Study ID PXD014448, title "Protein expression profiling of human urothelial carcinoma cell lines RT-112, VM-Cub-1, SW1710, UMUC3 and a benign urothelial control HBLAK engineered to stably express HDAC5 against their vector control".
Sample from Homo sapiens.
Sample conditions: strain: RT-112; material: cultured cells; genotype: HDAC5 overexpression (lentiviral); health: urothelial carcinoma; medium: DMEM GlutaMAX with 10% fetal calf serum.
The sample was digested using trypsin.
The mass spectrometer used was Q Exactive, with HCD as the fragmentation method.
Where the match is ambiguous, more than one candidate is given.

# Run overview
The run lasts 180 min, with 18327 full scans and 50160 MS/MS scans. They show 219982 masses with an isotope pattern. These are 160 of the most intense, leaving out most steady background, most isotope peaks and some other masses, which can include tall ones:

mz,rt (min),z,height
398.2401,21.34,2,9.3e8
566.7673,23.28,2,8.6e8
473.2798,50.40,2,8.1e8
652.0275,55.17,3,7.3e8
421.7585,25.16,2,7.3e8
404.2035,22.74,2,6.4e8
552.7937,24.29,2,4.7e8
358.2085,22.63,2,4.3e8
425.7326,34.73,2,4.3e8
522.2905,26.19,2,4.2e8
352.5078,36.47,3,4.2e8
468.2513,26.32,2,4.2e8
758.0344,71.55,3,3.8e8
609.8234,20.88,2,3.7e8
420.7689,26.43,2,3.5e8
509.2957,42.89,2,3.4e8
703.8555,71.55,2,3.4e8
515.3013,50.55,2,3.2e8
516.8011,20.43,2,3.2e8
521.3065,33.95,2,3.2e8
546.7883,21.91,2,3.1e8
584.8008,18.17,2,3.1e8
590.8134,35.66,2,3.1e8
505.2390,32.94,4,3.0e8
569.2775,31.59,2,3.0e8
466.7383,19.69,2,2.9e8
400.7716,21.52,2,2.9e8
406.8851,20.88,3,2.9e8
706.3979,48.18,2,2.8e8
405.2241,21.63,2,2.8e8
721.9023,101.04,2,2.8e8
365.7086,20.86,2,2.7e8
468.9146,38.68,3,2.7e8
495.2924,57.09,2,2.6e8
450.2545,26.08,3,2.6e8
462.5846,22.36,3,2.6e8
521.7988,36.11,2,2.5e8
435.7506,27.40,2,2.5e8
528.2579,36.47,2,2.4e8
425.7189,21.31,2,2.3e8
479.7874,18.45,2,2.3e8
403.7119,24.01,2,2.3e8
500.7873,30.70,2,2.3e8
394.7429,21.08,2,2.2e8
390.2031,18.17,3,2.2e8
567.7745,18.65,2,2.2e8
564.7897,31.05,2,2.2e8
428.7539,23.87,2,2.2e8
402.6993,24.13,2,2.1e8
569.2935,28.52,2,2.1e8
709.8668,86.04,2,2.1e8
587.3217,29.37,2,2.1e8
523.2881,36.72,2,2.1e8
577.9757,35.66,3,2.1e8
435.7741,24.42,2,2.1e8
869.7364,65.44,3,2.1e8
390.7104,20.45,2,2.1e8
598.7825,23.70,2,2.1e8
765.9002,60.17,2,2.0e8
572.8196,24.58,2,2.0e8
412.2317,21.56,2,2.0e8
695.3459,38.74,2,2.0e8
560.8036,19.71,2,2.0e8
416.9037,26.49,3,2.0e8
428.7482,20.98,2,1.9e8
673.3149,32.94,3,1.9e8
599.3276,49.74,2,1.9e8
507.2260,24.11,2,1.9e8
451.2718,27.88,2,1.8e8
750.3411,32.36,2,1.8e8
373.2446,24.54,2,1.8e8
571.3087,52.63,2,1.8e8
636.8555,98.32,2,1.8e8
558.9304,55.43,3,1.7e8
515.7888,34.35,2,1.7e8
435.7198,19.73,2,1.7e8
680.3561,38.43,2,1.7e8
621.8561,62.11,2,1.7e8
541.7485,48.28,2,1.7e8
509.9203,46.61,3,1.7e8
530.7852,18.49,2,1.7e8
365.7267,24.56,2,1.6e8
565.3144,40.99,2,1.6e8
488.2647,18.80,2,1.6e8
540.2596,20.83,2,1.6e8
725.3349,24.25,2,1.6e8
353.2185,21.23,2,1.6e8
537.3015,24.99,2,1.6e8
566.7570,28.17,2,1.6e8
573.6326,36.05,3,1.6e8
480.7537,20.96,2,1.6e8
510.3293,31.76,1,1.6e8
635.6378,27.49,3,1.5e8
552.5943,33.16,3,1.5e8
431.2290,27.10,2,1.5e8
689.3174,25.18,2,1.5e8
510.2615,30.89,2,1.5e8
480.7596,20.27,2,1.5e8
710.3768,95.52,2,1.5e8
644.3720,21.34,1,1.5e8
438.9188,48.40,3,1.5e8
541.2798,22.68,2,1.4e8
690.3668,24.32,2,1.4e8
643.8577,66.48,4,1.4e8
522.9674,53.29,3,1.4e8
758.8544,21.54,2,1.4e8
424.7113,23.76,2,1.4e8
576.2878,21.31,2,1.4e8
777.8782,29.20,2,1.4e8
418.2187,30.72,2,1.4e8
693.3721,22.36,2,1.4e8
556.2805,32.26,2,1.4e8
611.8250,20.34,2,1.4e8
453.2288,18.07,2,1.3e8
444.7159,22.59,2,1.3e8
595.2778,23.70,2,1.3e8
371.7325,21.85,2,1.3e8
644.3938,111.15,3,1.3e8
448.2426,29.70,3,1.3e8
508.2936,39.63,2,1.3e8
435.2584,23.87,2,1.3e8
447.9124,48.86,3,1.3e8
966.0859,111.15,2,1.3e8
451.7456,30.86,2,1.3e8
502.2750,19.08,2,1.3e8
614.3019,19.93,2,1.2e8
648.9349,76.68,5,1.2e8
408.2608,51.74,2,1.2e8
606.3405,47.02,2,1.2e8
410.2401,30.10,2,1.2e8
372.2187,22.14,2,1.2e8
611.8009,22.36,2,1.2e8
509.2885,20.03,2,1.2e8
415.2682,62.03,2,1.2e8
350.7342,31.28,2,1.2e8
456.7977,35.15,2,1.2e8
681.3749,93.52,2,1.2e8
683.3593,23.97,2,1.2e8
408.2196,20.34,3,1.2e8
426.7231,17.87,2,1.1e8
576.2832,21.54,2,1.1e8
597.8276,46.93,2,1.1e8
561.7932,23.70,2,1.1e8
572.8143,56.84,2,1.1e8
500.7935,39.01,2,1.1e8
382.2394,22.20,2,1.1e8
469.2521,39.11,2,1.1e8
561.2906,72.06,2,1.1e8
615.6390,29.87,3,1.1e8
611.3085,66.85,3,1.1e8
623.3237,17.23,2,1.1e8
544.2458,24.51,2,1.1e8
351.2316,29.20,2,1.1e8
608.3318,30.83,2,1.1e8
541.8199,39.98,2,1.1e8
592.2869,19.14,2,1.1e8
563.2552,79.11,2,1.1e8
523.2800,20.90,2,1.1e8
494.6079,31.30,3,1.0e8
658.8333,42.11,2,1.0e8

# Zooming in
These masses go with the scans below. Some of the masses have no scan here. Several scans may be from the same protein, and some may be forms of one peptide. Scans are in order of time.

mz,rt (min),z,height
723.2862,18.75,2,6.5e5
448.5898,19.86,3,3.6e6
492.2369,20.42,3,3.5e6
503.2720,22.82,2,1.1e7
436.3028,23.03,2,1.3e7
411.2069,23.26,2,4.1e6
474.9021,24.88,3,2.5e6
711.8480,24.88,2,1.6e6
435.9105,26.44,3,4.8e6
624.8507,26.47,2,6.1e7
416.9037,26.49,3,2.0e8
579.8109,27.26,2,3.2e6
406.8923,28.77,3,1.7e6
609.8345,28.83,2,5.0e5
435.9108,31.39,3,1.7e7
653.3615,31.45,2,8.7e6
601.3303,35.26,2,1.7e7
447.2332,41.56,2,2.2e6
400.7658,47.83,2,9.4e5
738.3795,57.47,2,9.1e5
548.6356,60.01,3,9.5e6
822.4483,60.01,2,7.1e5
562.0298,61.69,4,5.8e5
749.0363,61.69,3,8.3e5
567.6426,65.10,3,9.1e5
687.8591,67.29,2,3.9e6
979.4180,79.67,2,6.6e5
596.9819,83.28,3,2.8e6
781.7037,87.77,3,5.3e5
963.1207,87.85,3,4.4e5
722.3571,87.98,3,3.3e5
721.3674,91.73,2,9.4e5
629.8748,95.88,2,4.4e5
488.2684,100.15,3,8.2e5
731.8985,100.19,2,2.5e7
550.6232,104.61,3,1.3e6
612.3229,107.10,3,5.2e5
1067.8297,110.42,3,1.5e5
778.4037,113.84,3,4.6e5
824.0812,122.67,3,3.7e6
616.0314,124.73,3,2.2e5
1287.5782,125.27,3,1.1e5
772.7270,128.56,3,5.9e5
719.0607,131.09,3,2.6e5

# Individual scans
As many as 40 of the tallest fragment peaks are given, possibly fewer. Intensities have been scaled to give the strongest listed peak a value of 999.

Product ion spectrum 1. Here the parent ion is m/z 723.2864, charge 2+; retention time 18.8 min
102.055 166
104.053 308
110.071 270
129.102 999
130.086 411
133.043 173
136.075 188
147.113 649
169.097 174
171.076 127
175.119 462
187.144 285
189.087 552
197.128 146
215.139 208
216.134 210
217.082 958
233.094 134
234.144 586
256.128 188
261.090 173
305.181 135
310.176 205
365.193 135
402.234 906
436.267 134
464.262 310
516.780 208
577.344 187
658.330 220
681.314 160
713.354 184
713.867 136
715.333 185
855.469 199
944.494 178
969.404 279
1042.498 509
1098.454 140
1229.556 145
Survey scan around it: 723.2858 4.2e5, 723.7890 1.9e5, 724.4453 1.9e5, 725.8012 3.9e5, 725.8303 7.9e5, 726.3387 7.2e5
Fragment annotation:
- y1 +K, 147.113
- y2 +Y, 310.176
- y5 +NQE, 681.314
- y7 +C[Carbamidomethyl]Q, 969.404
- y8 +E, 1098.454
- b2 +SE, 217.082
- y1-H2O, 129.102
- y1-NH3, 130.086
- a2, 189.087
- E immonium, 102.055
- M immonium, 104.053
- C(cam) immonium, 133.043
- Y immonium, 136.075
Candidate peptides:
1. SEMEC[Carbamidomethyl]QNQEYK - 99%

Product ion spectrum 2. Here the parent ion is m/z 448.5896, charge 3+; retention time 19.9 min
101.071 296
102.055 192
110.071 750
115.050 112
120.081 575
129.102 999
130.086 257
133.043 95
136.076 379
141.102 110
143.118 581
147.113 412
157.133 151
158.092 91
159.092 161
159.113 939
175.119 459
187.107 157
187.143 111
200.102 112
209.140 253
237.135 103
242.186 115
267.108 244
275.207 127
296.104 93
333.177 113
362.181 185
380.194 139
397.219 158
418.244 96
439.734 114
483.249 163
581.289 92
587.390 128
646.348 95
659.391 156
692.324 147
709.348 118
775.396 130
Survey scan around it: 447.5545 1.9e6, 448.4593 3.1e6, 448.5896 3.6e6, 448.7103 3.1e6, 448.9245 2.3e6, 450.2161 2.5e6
Fragment annotation:
- y1 +K, 147.113
- y2 +K, 275.207
- y5 +AQL, 587.390
- y1-H2O, 129.102
- y1-NH3, 130.086
- b2-H2O(2+), 141.102
- a1, 143.118
- Q immonium, 101.071
- E immonium, 102.055
Candidate peptides:
1. [Carbamidomethyl]-LKDDEVAQLKK - 15%
2. LKDDE[Carbamidomethyl]VAQLKK - 5%
3. LKD[Carbamidomethyl]DEVAQLKK - 5%
4. LKDD[Carbamidomethyl]EVAQLKK - 5%
5. another sequence or form - 70%

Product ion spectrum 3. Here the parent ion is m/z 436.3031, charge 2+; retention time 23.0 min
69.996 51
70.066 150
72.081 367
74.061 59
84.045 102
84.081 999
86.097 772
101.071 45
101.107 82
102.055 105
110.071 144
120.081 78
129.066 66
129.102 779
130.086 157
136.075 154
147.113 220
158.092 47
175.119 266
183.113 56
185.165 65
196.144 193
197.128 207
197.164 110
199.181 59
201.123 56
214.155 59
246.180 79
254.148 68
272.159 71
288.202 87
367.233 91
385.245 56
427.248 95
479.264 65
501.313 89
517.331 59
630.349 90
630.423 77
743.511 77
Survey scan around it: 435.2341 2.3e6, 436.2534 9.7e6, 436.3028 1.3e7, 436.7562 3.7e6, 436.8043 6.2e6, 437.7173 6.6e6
Fragment annotation:
- y1 +K, 147.113
- y2 +V, 246.180
- y5 +ASL, 517.331
- y6 +L, 630.423
- y7 +L, 743.511
- y1-H2O, 129.102
- y1-NH3, 130.086
- a1, 101.107
- int(LAS-H2O), 254.148
- int(LAS), 272.159
- int(LLAS), 385.245
- V immonium, 72.081
- K-NH3 immonium, 84.081
- L/I immonium, 86.097
Candidate peptides:
1. KLLASLVK - 99%

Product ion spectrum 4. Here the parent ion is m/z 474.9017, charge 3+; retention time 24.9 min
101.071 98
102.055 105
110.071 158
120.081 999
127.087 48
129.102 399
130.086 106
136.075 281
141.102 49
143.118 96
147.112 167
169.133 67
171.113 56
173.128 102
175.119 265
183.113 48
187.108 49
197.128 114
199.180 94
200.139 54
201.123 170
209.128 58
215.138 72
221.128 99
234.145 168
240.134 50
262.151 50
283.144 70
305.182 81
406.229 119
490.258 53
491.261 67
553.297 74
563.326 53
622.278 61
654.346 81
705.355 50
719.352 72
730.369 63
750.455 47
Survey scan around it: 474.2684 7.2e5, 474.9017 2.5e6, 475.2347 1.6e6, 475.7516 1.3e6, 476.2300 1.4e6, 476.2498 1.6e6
Fragment annotation:
- y1 +K, 147.112
- y2 +S, 234.145
- y3 +A, 305.182
- y4 +T, 406.229
- y5 +F, 553.297
- y6 +T, 654.346
- b5, 622.278
- y1-H2O, 129.102
- y1-NH3, 130.086
- b2-NH3, 240.134
- b2-H2O(2+), 120.081
- Q immonium, 101.071
- Y immonium, 136.075
Candidate peptides:
1. KQYDSFTFTASK - 99%

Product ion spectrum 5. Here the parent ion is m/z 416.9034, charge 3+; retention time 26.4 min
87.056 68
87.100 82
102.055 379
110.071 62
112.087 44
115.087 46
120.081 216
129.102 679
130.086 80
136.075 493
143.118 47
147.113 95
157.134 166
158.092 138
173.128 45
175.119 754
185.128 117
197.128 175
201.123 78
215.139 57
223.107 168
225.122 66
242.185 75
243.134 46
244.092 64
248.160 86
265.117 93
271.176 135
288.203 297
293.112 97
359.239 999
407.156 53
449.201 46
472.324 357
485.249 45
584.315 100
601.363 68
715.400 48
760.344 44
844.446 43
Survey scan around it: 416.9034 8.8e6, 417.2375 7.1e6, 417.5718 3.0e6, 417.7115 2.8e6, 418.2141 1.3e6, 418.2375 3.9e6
Fragment annotation:
- y1 +R, 175.119
- y2 +L, 288.203
- y3 +A, 359.239
- y4 +L, 472.324
- y5 +E, 601.363
- y6 +N, 715.400
- y7 +E, 844.446
- b2 +LK, 242.185
- y1-NH3, 158.092
- y2-NH3, 271.176
- b6-NH3, 760.344
- int(LA-CO), 157.134
- int(LA), 185.128
- int(EL-CO), 215.139
- int(EL-H2O), 225.122
- int(EL), 243.134
- int(EN), 244.092
- int(YE-CO), 265.117
- int(YE), 293.112
- int(YEN), 407.156
- N immonium, 87.056
- E immonium, 102.055
- R-NH3 immonium, 112.087
- Y immonium, 136.075
Candidate peptides:
1. LKYENELALR - 98%

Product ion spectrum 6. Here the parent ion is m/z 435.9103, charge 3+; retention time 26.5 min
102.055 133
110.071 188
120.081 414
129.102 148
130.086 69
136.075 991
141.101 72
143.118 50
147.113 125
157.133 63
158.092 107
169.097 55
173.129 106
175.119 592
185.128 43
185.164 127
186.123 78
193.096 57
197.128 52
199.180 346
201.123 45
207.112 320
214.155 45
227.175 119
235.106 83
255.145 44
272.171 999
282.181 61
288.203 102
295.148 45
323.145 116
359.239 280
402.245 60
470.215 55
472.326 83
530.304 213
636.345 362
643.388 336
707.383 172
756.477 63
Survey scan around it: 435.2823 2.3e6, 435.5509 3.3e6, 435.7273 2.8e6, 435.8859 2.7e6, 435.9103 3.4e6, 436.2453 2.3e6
Fragment annotation:
- y1 +R, 175.119
- y2 +L, 288.203
- y3 +A, 359.239
- y4 +L, 472.326
- y1-NH3, 158.092
- b2-NH3, 282.181
- b2-H2O(2+), 141.101
- a1, 143.118
- E immonium, 102.055
- Y immonium, 136.075
Candidate peptides:
1. [Carbamidomethyl]-LKYENELALR - 30%
2. LK[Carbamidomethyl]YENELALR - 5%
3. another sequence or form - 65%

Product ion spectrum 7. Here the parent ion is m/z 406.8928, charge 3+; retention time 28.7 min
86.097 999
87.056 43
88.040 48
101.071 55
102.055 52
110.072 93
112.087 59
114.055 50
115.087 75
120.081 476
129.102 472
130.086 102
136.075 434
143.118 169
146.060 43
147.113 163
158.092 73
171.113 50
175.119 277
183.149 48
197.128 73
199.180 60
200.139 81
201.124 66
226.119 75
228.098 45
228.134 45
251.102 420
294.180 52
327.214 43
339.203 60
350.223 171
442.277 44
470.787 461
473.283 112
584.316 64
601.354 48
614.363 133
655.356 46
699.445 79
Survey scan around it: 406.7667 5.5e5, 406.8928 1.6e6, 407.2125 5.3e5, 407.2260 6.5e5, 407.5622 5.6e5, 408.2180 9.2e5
Fragment annotation:
- y1 +R, 175.119
- y6, 614.363
- y8(2+) +LR, 442.277
- y9(2+) +G, 470.787
- y1-NH3, 158.092
- a1, 88.040
- a2, 251.102
- int(GL-CO), 143.118
- int(GL), 171.113
- int(GLR), 327.214
- L/I immonium, 86.097
- R-NH3 immonium, 112.087
- Y immonium, 136.075
Candidate peptides:
1. DYGLRPSALAR - 90%

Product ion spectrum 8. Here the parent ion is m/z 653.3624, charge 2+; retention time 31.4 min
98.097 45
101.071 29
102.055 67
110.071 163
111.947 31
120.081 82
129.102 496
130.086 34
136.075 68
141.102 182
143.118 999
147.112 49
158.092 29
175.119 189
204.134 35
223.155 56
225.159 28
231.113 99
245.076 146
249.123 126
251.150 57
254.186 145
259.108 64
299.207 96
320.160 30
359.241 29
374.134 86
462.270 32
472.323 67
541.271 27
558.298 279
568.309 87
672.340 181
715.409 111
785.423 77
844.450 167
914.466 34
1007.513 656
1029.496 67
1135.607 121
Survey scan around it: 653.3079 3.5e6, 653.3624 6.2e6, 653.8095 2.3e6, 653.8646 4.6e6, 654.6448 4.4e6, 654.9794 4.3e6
Relative to scan 5, the neutral mass is about 57.02 Da heavier. The peaks in common include scan 5's y1, y3, y4, y6 and y7. Moved by the same mass: scan 5's b2 to 299.207.
Fragment annotation:
- y1 +R, 175.119
- y3 +AL, 359.241
- y4 +L, 472.323
- y6 +NE, 715.409
- y7 +E, 844.450
- y8 +Y, 1007.513
- y9 +K, 1135.607
- y9(2+), 568.309
- b2 +[Carbamidomethyl]-LK, 299.207
- b3 +Y, 462.270
- y1-NH3, 158.092
- a1, 143.118
- E immonium, 102.055
- Y immonium, 136.075
Candidate peptides:
1. [Carbamidomethyl]-LKYENELALR - 85%
2. another sequence or form - 15%

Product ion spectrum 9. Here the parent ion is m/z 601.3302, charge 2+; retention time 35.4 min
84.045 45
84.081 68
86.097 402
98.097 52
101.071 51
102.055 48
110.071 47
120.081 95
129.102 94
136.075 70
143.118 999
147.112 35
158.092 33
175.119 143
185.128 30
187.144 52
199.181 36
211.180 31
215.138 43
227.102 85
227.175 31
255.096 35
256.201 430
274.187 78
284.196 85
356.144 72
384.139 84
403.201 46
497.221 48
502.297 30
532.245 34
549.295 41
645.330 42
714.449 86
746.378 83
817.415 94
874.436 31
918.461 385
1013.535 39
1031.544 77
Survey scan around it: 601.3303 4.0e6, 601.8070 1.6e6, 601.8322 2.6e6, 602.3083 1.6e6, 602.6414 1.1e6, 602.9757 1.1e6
Fragment annotation:
- y1 +R, 175.119
- y3 +NN, 403.201
- y4 +E, 532.245
- y5 +I, 645.330
- y6 +T, 746.378
- y7 +A, 817.415
- y8 +T, 918.461
- y9 +L, 1031.544
- b2 +[Carbamidomethyl]-IL, 284.196
- y1-NH3, 158.092
- y9-H2O, 1013.535
- a1, 143.118
- a2, 256.201
- int(LT-CO), 187.144
- int(LT), 215.138
- E-H2O immonium, 84.045
- L/I immonium, 86.097
- E immonium, 102.055
Candidate peptides:
1. [Carbamidomethyl]-ILTATIENNR - 85%
2. another sequence or form - 15%

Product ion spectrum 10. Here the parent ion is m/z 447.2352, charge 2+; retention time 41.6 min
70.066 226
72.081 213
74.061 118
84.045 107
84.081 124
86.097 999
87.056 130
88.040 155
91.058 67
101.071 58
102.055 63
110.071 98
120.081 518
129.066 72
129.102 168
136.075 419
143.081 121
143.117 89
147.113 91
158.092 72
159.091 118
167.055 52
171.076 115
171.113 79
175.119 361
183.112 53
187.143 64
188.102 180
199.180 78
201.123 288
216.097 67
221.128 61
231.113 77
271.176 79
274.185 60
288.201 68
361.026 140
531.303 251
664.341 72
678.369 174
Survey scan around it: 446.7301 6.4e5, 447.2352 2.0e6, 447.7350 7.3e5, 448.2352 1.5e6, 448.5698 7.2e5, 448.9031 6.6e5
Fragment annotation:
- y1 +R, 175.119
- y2 +I, 288.201
- y4 +GW, 531.303
- y5 +F, 678.369
- b2 +NT, 216.097
- y1-NH3, 158.092
- y2-NH3, 271.176
- a1, 87.056
- a2, 188.102
- T immonium, 74.061
- L/I immonium, 86.097
- F immonium, 120.081
- W immonium, 159.091
Candidate peptides:
1. NTFGWIR - 95%

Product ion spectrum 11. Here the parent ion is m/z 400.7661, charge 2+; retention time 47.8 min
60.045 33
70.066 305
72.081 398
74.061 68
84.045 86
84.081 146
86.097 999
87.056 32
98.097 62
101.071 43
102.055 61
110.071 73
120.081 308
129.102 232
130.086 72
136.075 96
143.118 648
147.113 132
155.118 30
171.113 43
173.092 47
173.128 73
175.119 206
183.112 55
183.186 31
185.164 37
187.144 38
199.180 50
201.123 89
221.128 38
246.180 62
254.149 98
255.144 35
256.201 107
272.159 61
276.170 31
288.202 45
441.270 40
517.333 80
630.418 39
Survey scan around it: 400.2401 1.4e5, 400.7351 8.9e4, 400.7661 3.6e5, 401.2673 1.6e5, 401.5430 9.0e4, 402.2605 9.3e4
Relative to scan 3, the neutral mass is about 71.07 Da lighter. Recurring here: that scan's y1, y2, y5 and y6.
Fragment annotation:
- y1 +K, 147.113
- y2 +V, 246.180
- y5 +ASL, 517.333
- y6 +L, 630.418
- b1 +[Carbamidomethyl]-L, 171.113
- y1-H2O, 129.102
- y1-NH3, 130.086
- a1, 143.118
- a2, 256.201
- int(SL-CO), 173.128
- int(SL-H2O), 183.112
- int(SL), 201.123
- int(LAS-H2O), 254.149
- int(LAS), 272.159
- S immonium, 60.045
- V immonium, 72.081
- K-NH3 immonium, 84.081
- L/I immonium, 86.097
Candidate peptides:
1. [Carbamidomethyl]-LLASLVK - 55%
2. another sequence or form - 45%

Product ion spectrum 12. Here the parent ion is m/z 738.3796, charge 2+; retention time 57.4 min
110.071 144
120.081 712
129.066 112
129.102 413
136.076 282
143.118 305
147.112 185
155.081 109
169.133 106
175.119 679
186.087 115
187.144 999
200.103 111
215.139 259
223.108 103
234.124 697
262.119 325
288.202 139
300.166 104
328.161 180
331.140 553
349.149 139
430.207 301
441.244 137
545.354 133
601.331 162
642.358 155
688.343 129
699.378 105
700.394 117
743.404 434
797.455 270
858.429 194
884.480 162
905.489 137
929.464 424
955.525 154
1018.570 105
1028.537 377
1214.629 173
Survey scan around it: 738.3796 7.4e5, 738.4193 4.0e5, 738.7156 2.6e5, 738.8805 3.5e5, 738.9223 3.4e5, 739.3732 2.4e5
Fragment annotation:
- y1 +R, 175.119
- y5, 642.358
- y6 +T, 743.404
- y7 +D, 858.429
- y8 +A, 929.464
- y9 +V, 1028.537
- y11 +SV, 1214.629
- b2 +[Carbamidomethyl]-GF, 262.119
- b3 +S, 349.149
- b3-H2O, 331.140
- b4-H2O, 430.207
- a2, 234.124
- F immonium, 120.081
Candidate peptides:
1. [Carbamidomethyl]-GFSVVADTPELQR - 60%
2. another sequence or form - 40%

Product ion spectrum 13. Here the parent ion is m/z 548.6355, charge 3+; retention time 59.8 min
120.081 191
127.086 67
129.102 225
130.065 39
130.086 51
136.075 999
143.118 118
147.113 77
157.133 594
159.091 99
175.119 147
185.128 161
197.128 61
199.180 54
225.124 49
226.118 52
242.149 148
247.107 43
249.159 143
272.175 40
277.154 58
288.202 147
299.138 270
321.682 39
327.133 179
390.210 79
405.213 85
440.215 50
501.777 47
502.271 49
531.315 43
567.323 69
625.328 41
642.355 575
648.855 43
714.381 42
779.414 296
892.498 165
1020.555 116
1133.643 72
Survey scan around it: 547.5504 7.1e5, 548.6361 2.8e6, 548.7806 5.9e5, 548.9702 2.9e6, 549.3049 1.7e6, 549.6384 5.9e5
Fragment annotation:
- y1 +R, 175.119
- y2 +L, 288.202
- y5 +PQE, 642.355
- y5(2+), 321.682
- y6 +H, 779.414
- y6(2+), 390.210
- y7 +I, 892.498
- y8 +Q, 1020.555
- y9 +L, 1133.643
- y9(2+), 567.323
- y10(2+) +Y, 648.855
- b2 +AL, 185.128
- b8(2+), 501.777
- y5-NH3, 625.328
- y8-NH3(2+), 502.271
- a2, 157.133
- int(PQ), 226.118
- int(LQ), 242.149
- int(LY-CO), 249.159
- int(LY), 277.154
- int(YY-CO), 299.138
- int(YY), 327.133
- int(YLQ), 405.213
- int(LYY), 440.215
- Y immonium, 136.075
Candidate peptides:
1. ALYYLQIHPQELR - 99%

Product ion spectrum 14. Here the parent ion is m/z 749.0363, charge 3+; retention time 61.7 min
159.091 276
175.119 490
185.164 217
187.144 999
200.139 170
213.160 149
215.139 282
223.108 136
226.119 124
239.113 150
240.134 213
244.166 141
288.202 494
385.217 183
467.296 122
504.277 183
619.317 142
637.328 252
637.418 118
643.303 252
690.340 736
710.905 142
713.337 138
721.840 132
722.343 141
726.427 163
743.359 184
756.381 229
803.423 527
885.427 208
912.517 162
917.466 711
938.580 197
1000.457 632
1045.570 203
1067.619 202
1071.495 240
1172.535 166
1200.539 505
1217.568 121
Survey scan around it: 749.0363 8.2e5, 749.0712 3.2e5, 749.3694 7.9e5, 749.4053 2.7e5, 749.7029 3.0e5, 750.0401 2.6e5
Fragment annotation:
- y1 +R, 175.119
- y2 +I, 288.202
- y4 +SE, 504.277
- y6 +GE, 690.340
- y7 +L, 803.423
- y8 +N, 917.466
- y9 +K, 1045.570
- b3 +RLD, 385.217
- b5 +EE, 643.303
- b6 +L, 756.381
- b7 +E, 885.427
- b8 +D, 1000.457
- b9 +A, 1071.495
- b10 +E, 1200.539
- b12(2+) +KN, 721.840
- a10, 1172.535
- prec-NH3(3+), 743.359
- b12(2+) isotope, 722.343
Candidate peptides:
1. RLDEELEDAEKNLGESEIR - 99%

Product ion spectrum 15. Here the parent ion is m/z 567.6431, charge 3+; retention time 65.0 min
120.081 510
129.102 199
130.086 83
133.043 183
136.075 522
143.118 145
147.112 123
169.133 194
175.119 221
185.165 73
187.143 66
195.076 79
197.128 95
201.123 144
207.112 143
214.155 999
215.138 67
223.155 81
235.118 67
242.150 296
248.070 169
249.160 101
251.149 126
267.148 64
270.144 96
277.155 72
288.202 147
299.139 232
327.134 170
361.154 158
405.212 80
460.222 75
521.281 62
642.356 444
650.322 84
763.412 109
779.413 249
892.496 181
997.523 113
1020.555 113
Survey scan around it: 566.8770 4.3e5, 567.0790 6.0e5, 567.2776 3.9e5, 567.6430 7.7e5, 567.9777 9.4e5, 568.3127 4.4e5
Compared with scan 13, this peptide measures about 57.02 Da heavier. Recurring here: that scan's y1, y2, y5, y6, y7 and y8. Moved by the same mass: that scan's b2 to 242.150.
Fragment annotation:
- y1 +R, 175.119
- y2 +L, 288.202
- y5 +PQE, 642.356
- y6 +H, 779.413
- y7 +I, 892.496
- y8 +Q, 1020.555
- b2 +[Carbamidomethyl]-AL, 242.150
- b3 +Y, 405.212
- b8-H2O(2+), 521.281
- a2, 214.155
- int(IH-CO), 223.155
- int(HP), 235.118
- int(LY-CO), 249.160
- int(IH), 251.149
- int(LY), 277.155
- int(YY-CO), 299.139
- int(YY), 327.134
- Y immonium, 136.075
Candidate peptides:
1. [Carbamidomethyl]-ALYYLQIHPQELR - 70%
2. another sequence or form - 30%

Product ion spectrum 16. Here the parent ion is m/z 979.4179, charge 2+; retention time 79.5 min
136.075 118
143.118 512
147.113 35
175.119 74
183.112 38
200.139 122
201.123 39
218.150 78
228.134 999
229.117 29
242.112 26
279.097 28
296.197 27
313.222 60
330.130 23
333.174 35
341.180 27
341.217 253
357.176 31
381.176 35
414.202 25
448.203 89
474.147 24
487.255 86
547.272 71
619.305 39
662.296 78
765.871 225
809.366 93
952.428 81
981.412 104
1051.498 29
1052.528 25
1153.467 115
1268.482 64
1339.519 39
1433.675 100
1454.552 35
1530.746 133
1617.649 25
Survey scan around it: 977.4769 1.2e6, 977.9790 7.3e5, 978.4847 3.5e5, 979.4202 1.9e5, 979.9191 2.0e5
Fragment annotation:
- y1 +K, 147.113
- y2 +A, 218.150
- y3 +D, 333.174
- y4 +D, 448.203
- y5 +V, 547.272
- y6 +D, 662.296
- y7 +F, 809.366
- y9 +GD, 981.412
- y11 +GD, 1153.467
- y12 +D, 1268.482
- y13 +A, 1339.519
- y14 +D, 1454.552
- b2 +[Carbamidomethyl]-LG, 228.134
- b3 +I, 341.217
- b5 +YD, 619.305
- y2-NH3, 201.123
- a1, 143.118
- a2, 200.139
- a3, 313.222
- int(YD), 279.097
- int(DVD), 330.130
- Y immonium, 136.075
Candidate peptides:
1. [Carbamidomethyl]-LGIYDADGDGDFDVDDAK - 70%
2. another sequence or form - 30%

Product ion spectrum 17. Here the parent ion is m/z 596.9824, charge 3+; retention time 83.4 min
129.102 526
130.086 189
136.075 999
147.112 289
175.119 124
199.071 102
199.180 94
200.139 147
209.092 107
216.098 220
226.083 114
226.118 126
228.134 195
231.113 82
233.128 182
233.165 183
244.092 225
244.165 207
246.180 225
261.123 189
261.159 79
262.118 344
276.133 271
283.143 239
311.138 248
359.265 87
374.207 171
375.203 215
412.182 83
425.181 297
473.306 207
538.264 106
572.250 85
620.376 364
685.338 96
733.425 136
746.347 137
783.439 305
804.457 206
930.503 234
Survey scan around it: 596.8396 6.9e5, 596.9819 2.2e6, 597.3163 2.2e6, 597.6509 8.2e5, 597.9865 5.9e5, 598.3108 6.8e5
Fragment annotation:
- y1 +K, 147.112
- y2 +V, 246.180
- y3 +I, 359.265
- y4 +N, 473.306
- y5 +F, 620.376
- y6 +Y, 783.439
- y7 +F, 930.503
- b2 +NE, 244.092
- b6, 746.347
- y1-H2O, 129.102
- y1-NH3, 130.086
- b2-H2O, 226.083
- b5-H2O(2+), 283.143
- a2, 216.098
- int(NI-CO), 200.139
- int(NI), 228.134
- int(PY-CO), 233.128
- int(LF-CO), 233.165
- int(PY), 261.123
- int(LF), 261.159
- int(FN), 262.118
- int(FY), 311.138
- int(PYL), 374.207
- int(FNI), 375.203
- int(YFN), 425.181
- int(YFNI), 538.264
- int(FYFN), 572.250
- Y immonium, 136.075
Candidate peptides:
1. NENKPYLFYFNIVK - 99%

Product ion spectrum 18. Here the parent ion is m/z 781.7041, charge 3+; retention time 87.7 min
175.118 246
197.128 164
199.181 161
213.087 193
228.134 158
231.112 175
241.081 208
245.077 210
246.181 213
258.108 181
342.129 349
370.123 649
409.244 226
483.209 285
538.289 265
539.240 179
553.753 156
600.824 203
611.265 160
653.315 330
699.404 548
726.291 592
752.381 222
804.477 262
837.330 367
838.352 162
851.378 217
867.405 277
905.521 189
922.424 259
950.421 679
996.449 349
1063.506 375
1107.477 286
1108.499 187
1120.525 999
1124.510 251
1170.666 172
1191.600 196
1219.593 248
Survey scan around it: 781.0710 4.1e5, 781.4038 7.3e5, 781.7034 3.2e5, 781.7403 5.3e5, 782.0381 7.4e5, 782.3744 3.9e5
Fragment annotation:
- y2 +VK, 246.181
- y3 +Y, 409.244
- y4 +E, 538.289
- y5 +D, 653.315
- y6 +V, 752.381
- y7 +D, 867.405
- y8 +E, 996.449
- y9 +Q, 1124.510
- b7, 837.330
- b8 +L, 950.421
- b9 +L, 1063.506
- b10 +G, 1120.525
- b11 +V, 1219.593
- y9-NH3, 1107.477
- y9-H2O(2+), 553.753
- a8, 922.424
- a11, 1191.600
- int(VQ), 228.134
- int(ED), 245.077
- int(QE), 258.108
Candidate peptides:
1. SDYDREALLGVQEDVDEYVK - 99%

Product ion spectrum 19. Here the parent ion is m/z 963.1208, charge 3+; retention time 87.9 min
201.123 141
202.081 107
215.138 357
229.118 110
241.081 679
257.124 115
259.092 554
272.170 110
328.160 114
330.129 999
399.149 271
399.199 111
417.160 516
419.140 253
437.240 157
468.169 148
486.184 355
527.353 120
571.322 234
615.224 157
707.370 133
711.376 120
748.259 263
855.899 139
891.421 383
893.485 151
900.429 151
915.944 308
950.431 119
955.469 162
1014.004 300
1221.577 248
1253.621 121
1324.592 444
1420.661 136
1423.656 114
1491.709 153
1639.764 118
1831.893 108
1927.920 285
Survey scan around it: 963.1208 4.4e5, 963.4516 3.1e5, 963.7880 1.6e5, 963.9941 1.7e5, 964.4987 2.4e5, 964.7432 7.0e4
Fragment annotation:
- y10, 1221.577
- y13 +GAA, 1420.661
- y14 +A, 1491.709
- y17(2+) +PLE, 915.944
- y18 +P, 1927.920
- y19(2+) +V, 1014.004
- b2 +[Acetyl]-SE, 259.092
- b3 +A, 330.129
- b4 +S, 417.160
- b7 +SED, 748.259
- y2-NH3, 201.123
- y18-H2O(2+), 955.469
- b2-H2O, 241.081
- b4-H2O, 399.149
- b5-H2O, 486.184
- b6-H2O, 615.224
- int(DL), 229.118
- int(SSED), 419.140
- int(PPLE), 437.240
Candidate peptides:
1. [Acetyl]-SEASSEDLVPPLEAGAAPYREEEEAAK - 90%

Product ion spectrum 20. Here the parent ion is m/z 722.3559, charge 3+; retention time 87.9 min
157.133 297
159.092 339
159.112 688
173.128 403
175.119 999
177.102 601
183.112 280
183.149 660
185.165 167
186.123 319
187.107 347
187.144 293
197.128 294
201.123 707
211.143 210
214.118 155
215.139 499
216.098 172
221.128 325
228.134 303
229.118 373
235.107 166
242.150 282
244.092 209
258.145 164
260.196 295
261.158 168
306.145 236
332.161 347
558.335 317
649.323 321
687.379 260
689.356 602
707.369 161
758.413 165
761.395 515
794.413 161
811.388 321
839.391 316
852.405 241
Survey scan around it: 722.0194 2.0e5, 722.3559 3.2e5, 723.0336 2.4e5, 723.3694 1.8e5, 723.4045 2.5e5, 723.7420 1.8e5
Fragment annotation:
- y8, 839.391
- y15(2+), 811.388
- b7, 852.405
- y2-NH3, 201.123
- b5-H2O(2+), 332.161
- a1, 177.102
- a2, 306.145
Candidate peptides:
1. [Carbamidomethyl]-FEPIHGNFLLTGAYDNTAK - 35%
2. another sequence or form - 65%

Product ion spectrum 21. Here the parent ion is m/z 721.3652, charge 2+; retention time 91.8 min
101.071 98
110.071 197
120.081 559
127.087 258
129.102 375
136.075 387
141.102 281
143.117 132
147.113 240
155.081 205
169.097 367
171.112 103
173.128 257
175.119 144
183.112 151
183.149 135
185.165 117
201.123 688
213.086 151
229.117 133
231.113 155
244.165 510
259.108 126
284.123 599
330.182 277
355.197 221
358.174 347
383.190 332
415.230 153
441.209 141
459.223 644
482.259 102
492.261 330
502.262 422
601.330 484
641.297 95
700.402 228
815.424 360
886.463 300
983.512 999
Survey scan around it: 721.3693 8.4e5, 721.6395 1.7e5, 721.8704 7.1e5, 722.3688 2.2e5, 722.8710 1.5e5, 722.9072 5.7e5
Fragment annotation:
- y1 +K, 147.113
- y2 +P, 244.165
- y4 +GN, 415.230
- y5 +S, 502.262
- y6 +V, 601.330
- y7 +V, 700.402
- y8 +D, 815.424
- y9 +A, 886.463
- y10 +P, 983.512
- y10(2+), 492.261
- b2 +[Gln->pyro-Glu]-QF, 259.108
- b3 +V, 358.174
- b4 +T, 459.223
- y1-H2O, 129.102
- b4-H2O, 441.209
- a2, 231.113
- a3, 330.182
- int(PA-CO), 141.102
- int(PA), 169.097
- int(VT-CO), 173.128
- int(VT-H2O), 183.112
- int(VT), 201.123
- int(PAD), 284.123
- int(PADV), 383.190
- int(PADVV), 482.259
- Q immonium, 101.071
- F immonium, 120.081
Candidate peptides:
1. [Gln->pyro-Glu]-QFVTPADVVSGNPK - 90%

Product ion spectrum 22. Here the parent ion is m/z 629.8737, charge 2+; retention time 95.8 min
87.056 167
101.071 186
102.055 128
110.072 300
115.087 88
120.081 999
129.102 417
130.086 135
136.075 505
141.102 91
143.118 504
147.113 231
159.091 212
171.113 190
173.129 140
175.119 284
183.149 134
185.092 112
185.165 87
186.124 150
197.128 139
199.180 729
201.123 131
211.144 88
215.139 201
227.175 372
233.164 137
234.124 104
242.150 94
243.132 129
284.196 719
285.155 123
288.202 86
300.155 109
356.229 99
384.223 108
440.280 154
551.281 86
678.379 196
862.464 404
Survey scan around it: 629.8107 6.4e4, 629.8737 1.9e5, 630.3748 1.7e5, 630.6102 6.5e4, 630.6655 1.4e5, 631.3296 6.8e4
Fragment annotation:
- y1 +K, 147.113
- y6, 678.379
- y8 +PS, 862.464
- b2 +II, 227.175
- b3 +G, 284.196
- y1-H2O, 129.102
- y1-NH3, 130.086
- a2, 199.180
- int(IG-CO), 143.118
- int(IG), 171.113
- int(SL-CO), 173.129
- int(IP-CO), 183.149
- int(PS), 185.092
- int(SL), 201.123
- int(IP), 211.144
- F immonium, 120.081
Candidate peptides:
1. IIGIPSPSSLFK - 90%

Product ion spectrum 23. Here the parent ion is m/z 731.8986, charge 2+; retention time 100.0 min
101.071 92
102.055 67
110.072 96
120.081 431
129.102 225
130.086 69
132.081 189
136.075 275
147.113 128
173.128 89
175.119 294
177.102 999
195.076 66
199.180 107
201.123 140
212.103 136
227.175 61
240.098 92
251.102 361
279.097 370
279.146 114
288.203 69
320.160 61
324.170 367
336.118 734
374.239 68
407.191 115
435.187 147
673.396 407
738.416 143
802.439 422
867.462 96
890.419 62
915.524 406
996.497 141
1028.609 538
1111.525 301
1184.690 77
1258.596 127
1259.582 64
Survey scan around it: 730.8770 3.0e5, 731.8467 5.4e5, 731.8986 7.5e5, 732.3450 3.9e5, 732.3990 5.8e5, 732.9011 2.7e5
Fragment annotation:
- y1 +R, 175.119
- y2 +L, 288.203
- y7, 673.396
- y8 +E, 802.439
- y9 +L, 915.524
- y10 +L, 1028.609
- y12 +GV, 1184.690
- b2 +DY, 279.097
- b3 +G, 336.118
- b4 +V, 435.187
- a2, 251.102
- a4, 407.191
- int(LL-CO), 199.180
- int(LL), 227.175
- int(YGV), 320.160
- E immonium, 102.055
- Y immonium, 136.075
Candidate peptides:
1. DYGVLLEGSGLALR - 99%

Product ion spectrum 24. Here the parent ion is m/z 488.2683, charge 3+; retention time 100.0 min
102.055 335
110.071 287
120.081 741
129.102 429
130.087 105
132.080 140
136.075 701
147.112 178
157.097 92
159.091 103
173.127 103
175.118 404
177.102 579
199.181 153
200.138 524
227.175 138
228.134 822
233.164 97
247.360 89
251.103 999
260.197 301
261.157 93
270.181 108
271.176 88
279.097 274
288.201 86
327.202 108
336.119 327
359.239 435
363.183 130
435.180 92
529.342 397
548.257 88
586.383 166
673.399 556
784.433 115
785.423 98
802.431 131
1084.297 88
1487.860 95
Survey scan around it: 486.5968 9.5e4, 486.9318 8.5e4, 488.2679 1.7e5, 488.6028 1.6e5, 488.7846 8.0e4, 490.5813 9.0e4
The same neutral mass as scan 23, at another charge and at about the same time. Recurring here: scan 23's b2, b3, b4, y1, y2, y7 and y8.
Fragment annotation:
- y1 +R, 175.118
- y2 +L, 288.201
- y3 +A, 359.239
- y5 +GL, 529.342
- y7 +GS, 673.399
- y8 +E, 802.431
- b2 +DY, 279.097
- b3 +G, 336.119
- b4 +V, 435.180
- y2-NH3, 271.176
- y8-H2O, 784.433
- y8-NH3, 785.423
- a2, 251.103
- int(GV-CO), 129.102
- int(GV), 157.097
- int(LL-CO), 199.181
- int(LL), 227.175
- int(GVL), 270.181
- E immonium, 102.055
- Y immonium, 136.075
Candidate peptides:
1. DYGVLLEGSGLALR - 99%

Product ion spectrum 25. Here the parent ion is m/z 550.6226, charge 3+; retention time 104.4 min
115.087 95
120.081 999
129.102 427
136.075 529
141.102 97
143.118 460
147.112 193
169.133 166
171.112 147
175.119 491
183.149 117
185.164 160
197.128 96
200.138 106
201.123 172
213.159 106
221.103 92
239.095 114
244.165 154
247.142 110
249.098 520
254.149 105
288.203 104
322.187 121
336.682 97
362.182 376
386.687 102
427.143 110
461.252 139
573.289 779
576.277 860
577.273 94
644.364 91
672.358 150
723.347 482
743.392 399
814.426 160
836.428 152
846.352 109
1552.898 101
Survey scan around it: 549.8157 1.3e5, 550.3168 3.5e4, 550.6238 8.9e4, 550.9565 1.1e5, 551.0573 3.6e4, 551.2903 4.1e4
Fragment annotation:
- y1 +R, 175.119
- y2 +F, 322.187
- y5 +GGH, 573.289
- y6 +V, 672.358
- y6(2+), 336.682
- y7 +A, 743.392
- y8 +A, 814.426
- b2 +[Gln->pyro-Glu]-QH, 249.098
- b3 +L, 362.182
- b4 +V, 461.252
- b5 +D, 576.277
- b6 +F, 723.347
- b7 +L, 836.428
- a2, 221.103
- int(AV-CO), 143.118
- int(AV), 171.112
- int(LV-CO), 185.164
- int(LV), 213.159
- F immonium, 120.081
Candidate peptides:
1. [Gln->pyro-Glu]-QHLVDFLAAVGGHFR - 99%

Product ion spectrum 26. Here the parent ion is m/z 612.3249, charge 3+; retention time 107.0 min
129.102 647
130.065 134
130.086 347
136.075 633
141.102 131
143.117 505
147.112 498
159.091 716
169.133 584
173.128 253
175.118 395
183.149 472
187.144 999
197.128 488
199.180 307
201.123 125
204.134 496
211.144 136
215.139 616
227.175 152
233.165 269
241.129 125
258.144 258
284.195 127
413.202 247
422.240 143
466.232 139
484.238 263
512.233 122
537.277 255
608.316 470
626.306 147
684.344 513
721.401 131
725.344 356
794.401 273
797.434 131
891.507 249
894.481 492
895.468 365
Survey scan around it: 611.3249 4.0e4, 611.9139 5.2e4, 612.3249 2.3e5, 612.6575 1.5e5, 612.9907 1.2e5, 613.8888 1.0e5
Fragment annotation:
- y1 +R, 175.118
- y5, 537.277
- y6 +F, 684.344
- y7 +L, 797.434
- y8 +P, 894.481
- b7, 794.401
Candidate peptides:
1. [Carbamidomethyl]-KPDDLPAFPLFSAFGR - 15%
2. KPD[Carbamidomethyl]DLPAFPLFSAFGR - 10%
3. KPDD[Carbamidomethyl]LPAFPLFSAFGR - 10%
4. another sequence or form - 65%

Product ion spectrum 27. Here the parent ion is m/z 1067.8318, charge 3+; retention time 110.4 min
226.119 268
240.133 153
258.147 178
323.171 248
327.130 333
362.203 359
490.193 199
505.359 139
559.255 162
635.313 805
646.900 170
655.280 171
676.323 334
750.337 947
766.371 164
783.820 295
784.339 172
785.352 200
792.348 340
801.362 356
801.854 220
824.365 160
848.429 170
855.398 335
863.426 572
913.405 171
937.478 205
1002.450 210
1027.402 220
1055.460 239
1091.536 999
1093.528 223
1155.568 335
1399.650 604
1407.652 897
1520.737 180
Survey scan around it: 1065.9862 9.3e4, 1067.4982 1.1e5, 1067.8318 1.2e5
Fragment annotation:
- y9, 1155.568
- y19(2+), 1091.536
- y25(2+), 1407.652
- b3 +VTG, 258.147
- b8, 801.362
- b3-H2O, 240.133
Candidate peptides:
1. VTGEADVEFATHEEAVAAMSKDRANMQHR picked at isotope +1 - 60%
2. another sequence or form - 40%

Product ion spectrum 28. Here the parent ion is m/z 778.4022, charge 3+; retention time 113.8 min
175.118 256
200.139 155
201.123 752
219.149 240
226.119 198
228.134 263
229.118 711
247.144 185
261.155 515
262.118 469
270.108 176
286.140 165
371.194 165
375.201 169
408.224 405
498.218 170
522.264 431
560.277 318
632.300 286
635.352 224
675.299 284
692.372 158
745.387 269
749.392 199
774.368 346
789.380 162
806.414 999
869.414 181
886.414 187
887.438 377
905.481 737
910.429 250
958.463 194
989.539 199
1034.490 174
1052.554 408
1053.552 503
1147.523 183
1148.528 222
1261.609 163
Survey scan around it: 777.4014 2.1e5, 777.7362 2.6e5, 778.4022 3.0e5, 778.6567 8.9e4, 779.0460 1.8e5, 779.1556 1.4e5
Fragment annotation:
- y1 +R, 175.118
- y5, 560.277
- y6 +D, 675.299
- y7 +V, 774.368
- b6, 692.372
- b9 +PSI, 989.539
Candidate peptides:
1. QLHELAPSIFFYLVDAEQGR - 90%

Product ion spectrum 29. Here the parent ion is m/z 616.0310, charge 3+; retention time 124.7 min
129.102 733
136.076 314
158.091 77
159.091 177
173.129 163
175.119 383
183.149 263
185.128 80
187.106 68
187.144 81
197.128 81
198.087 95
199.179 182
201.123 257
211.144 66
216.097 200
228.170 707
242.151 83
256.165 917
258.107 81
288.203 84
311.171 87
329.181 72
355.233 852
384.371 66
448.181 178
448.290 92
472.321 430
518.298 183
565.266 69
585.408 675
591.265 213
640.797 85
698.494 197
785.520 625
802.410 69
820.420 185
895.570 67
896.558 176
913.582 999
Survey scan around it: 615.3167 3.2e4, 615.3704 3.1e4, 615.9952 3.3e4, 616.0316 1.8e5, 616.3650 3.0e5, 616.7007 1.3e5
Fragment annotation:
- y1 +R, 175.119
- y2 +I, 288.203
- y4 +AI, 472.321
- y5 +I, 585.408
- y6 +I, 698.494
- y7 +S, 785.520
- y8 +Q, 913.582
- b2 +[Carbamidomethyl]-VV, 256.165
- b3 +V, 355.233
- b4 +Y, 518.298
- b7 +SNT, 820.420
- y1-NH3, 158.091
- y8-H2O, 895.570
- y8-NH3, 896.558
- y8-H2O(2+), 448.290
- b7-H2O, 802.410
- a1, 129.102
- a2, 228.170
- int(SI-CO), 173.129
- int(IA), 185.128
- int(NT-H2O), 198.087
- int(SI), 201.123
- int(NT), 216.097
- int(IQ), 242.151
- int(NTI-H2O), 311.171
- int(NTI), 329.181
- Y immonium, 136.076
Candidate peptides:
1. [Carbamidomethyl]-VVVYSNTIQSIIAIIR - 70%
2. another sequence or form - 30%

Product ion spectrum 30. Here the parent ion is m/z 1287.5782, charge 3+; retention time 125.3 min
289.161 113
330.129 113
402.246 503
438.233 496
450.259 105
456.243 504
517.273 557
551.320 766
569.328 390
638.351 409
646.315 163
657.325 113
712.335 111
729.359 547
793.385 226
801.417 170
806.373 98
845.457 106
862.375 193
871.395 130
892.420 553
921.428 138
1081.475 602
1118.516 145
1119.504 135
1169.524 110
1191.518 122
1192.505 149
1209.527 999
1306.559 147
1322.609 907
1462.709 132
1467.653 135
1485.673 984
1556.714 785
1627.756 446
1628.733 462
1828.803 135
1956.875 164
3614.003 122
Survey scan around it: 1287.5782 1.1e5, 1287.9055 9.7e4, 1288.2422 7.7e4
Fragment annotation:
- y2 +NR, 289.161
- y3 +L, 402.246
- y4 +D, 517.273
- y5 +E, 646.315
- y6 +F, 793.385
- y8 +C[Carbamidomethyl]Q, 1081.475
- y9 +Q, 1209.527
- y10 +I, 1322.609
- y11 +Y, 1485.673
- y12 +A, 1556.714
- y13 +A, 1627.756
- y16 +EEA, 1956.875
- b4, 456.243
- b5 +I, 569.328
- b6 +C[Carbamidomethyl], 729.359
- b7 +Y, 892.420
- b9 +PE, 1118.516
- y9-H2O, 1191.518
- y9-NH3, 1192.505
- y11-H2O, 1467.653
- b4-H2O, 438.233
- b5-H2O, 551.320
- int(EEA), 330.129
Candidate peptides:
1. [Carbamidomethyl]-SPLTIC[Carbamidomethyl]YPEYTGSNTYEEAAAYIQC[Carbamidomethyl]QFEDLNR - 70%
2. another sequence or form - 30%

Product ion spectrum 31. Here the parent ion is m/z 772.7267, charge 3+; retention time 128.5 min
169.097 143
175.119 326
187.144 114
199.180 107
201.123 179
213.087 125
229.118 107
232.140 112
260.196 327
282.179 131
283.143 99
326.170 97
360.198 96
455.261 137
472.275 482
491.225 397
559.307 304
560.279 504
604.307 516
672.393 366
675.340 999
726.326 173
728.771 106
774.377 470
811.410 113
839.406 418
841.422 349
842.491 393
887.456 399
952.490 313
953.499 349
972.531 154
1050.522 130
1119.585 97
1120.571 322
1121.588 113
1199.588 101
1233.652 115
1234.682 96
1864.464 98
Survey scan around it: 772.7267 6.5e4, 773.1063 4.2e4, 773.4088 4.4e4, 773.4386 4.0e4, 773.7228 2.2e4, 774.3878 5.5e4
Relative to scan 28, this peptide measures about 17.03 Da lighter. Shared peaks include scan 28's y1, y5 and y7. Shifted by that mass: that scan's b6 to 675.340.
Fragment annotation:
- y1 +R, 175.119
- y2 +G, 232.140
- y3 +Q, 360.198
- y5 +AE, 560.279
- y7 +VD, 774.377
- y8 +L, 887.456
- y9 +Y, 1050.522
- b4, 491.225
- b5 +L, 604.307
- b6 +A, 675.340
- b10, 1119.585
- b8-H2O, 841.422
- int(AP), 169.097
- int(SI), 201.123
- int(LAP), 282.179
Candidate peptides:
1. [Gln->pyro-Glu]-QLHELAPSIFFYLVDAEQGR - 99%

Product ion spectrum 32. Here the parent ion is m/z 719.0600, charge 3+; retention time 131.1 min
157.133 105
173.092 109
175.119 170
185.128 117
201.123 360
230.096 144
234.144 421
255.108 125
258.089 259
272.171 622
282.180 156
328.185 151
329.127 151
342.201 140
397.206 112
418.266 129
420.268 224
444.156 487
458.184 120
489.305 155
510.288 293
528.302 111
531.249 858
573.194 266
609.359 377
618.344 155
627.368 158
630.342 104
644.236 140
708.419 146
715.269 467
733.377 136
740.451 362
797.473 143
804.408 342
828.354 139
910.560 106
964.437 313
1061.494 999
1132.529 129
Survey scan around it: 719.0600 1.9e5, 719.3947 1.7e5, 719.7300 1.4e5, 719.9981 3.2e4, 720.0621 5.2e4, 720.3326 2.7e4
Fragment annotation:
- y2 +SK, 234.144
- y4 +AI, 418.266
- y5 +A, 489.305
- y6 +E, 618.344
- y7 +D, 733.377
- y8 +A, 804.408
- y9 +C[Carbamidomethyl], 964.437
- y10 +P, 1061.494
- y10(2+), 531.249
- y11 +A, 1132.529
- b2 +LS, 201.123
- b5 +VLD, 528.302
- b7 +LV, 740.451
- b9 +VA, 910.560
- b3-H2O, 282.180
- b5-H2O, 510.288
- int(AL-CO), 157.133
- int(AL), 185.128
- int(PC[Carbamidomethyl]-CO), 230.096
- int(PC[Carbamidomethyl]), 258.089
- int(VLD), 328.185
- int(APC[Carbamidomethyl]), 329.127
- int(LDL), 342.201
- int(PC[Carbamidomethyl]AD), 444.156
- int(PC[Carbamidomethyl]ADE), 573.194
- int(PC[Carbamidomethyl]ADEA), 644.236
Candidate peptides:
1. LSVLDLVVALAPC[Carbamidomethyl]ADEAAISK - 95%

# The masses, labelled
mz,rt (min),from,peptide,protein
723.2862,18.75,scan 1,SEMEC[Carbamidomethyl]QNQEYK,"KRT13 (or a close relative), a contaminant"
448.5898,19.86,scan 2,[Carbamidomethyl]-LKDDEVAQLKK (only a guess),"LDHB, if the peptide is right"
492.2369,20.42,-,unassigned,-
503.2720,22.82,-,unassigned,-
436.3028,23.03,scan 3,KLLASLVK,TRIM28
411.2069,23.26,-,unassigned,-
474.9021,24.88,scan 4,KQYDSFTFTASK,TMED7 (or a close relative)
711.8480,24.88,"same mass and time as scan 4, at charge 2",KQYDSFTFTASK,TMED7 (or a close relative)
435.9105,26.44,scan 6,[Carbamidomethyl]-LKYENELALR (only a guess),"KRT13 (or a close relative), a contaminant, if the peptide is right"
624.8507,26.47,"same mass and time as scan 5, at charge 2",LKYENELALR,"KRT13 (or a close relative), a contaminant"
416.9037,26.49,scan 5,LKYENELALR,"KRT13 (or a close relative), a contaminant"
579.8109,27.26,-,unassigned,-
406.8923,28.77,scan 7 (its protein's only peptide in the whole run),DYGLRPSALAR,TMEM238 (rests on one peptide)
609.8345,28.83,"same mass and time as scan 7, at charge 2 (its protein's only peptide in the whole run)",DYGLRPSALAR,TMEM238 (rests on one peptide)
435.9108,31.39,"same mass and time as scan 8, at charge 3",[Carbamidomethyl]-LKYENELALR,"KRT13 (or a close relative), a contaminant"
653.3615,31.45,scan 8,[Carbamidomethyl]-LKYENELALR,"KRT13 (or a close relative), a contaminant"
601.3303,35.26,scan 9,[Carbamidomethyl]-ILTATIENNR,"KRT13 (or a close relative), a contaminant"
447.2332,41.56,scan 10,NTFGWIR,SLC30A1
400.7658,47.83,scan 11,[Carbamidomethyl]-LLASLVK (uncertain),"TRIM28, if the peptide is right"
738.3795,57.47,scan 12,[Carbamidomethyl]-GFSVVADTPELQR (uncertain),"LASP1, if the peptide is right"
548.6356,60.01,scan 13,ALYYLQIHPQELR,DDB1
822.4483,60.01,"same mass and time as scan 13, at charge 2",ALYYLQIHPQELR,DDB1
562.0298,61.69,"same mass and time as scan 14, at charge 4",RLDEELEDAEKNLGESEIR,PSMD6
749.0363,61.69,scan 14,RLDEELEDAEKNLGESEIR,PSMD6
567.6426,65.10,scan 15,[Carbamidomethyl]-ALYYLQIHPQELR (uncertain),"DDB1, if the peptide is right"
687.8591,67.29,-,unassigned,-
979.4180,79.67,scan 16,[Carbamidomethyl]-LGIYDADGDGDFDVDDAK (uncertain),"ASPH, if the peptide is right"
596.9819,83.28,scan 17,NENKPYLFYFNIVK,SLC44A2
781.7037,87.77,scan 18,SDYDREALLGVQEDVDEYVK,RCN2
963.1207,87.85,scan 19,[Acetyl]-SEASSEDLVPPLEAGAAPYREEEEAAK,TNFAIP2
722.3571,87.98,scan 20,[Carbamidomethyl]-FEPIHGNFLLTGAYDNTAK (only a guess),"PRPF4, if the peptide is right"
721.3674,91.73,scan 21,[Gln->pyro-Glu]-QFVTPADVVSGNPK,PLS3 (or a close relative)
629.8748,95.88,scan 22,IIGIPSPSSLFK,FRYL
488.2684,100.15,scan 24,DYGVLLEGSGLALR,PRDX3
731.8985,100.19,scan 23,DYGVLLEGSGLALR,PRDX3
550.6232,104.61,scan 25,[Gln->pyro-Glu]-QHLVDFLAAVGGHFR,YARS2
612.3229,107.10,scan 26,[Carbamidomethyl]-KPDDLPAFPLFSAFGR (only a guess),"SLC44A2, if the peptide is right"
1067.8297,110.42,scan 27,VTGEADVEFATHEEAVAAMSKDRANMQHR picked at isotope +1 (uncertain),"HNRNPF, if the peptide is right"
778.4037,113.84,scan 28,QLHELAPSIFFYLVDAEQGR,EMC1
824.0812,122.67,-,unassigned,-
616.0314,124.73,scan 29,[Carbamidomethyl]-VVVYSNTIQSIIAIIR (uncertain),"GNAI3, if the peptide is right"
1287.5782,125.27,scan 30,[Carbamidomethyl]-SPLTIC[Carbamidomethyl]YPEYTGSNTYEEAAAYIQC[Carbamidomethyl]QFEDLNR (uncertain),"GNAI3, if the peptide is right"
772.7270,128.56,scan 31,[Gln->pyro-Glu]-QLHELAPSIFFYLVDAEQGR,EMC1
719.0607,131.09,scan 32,LSVLDLVVALAPC[Carbamidomethyl]ADEAAISK,RRP12

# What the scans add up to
- Scans 1, 5, 8 and 9: 3 peptides of Keratin, type I cytoskeletal 13 (KRT13, P13646), a common contaminant. These scans cover residues 166-175, 192-201 and 379-389 of its 458 residues. 1 of the peptides could also come from a close relative. Scan 6 may belong here too.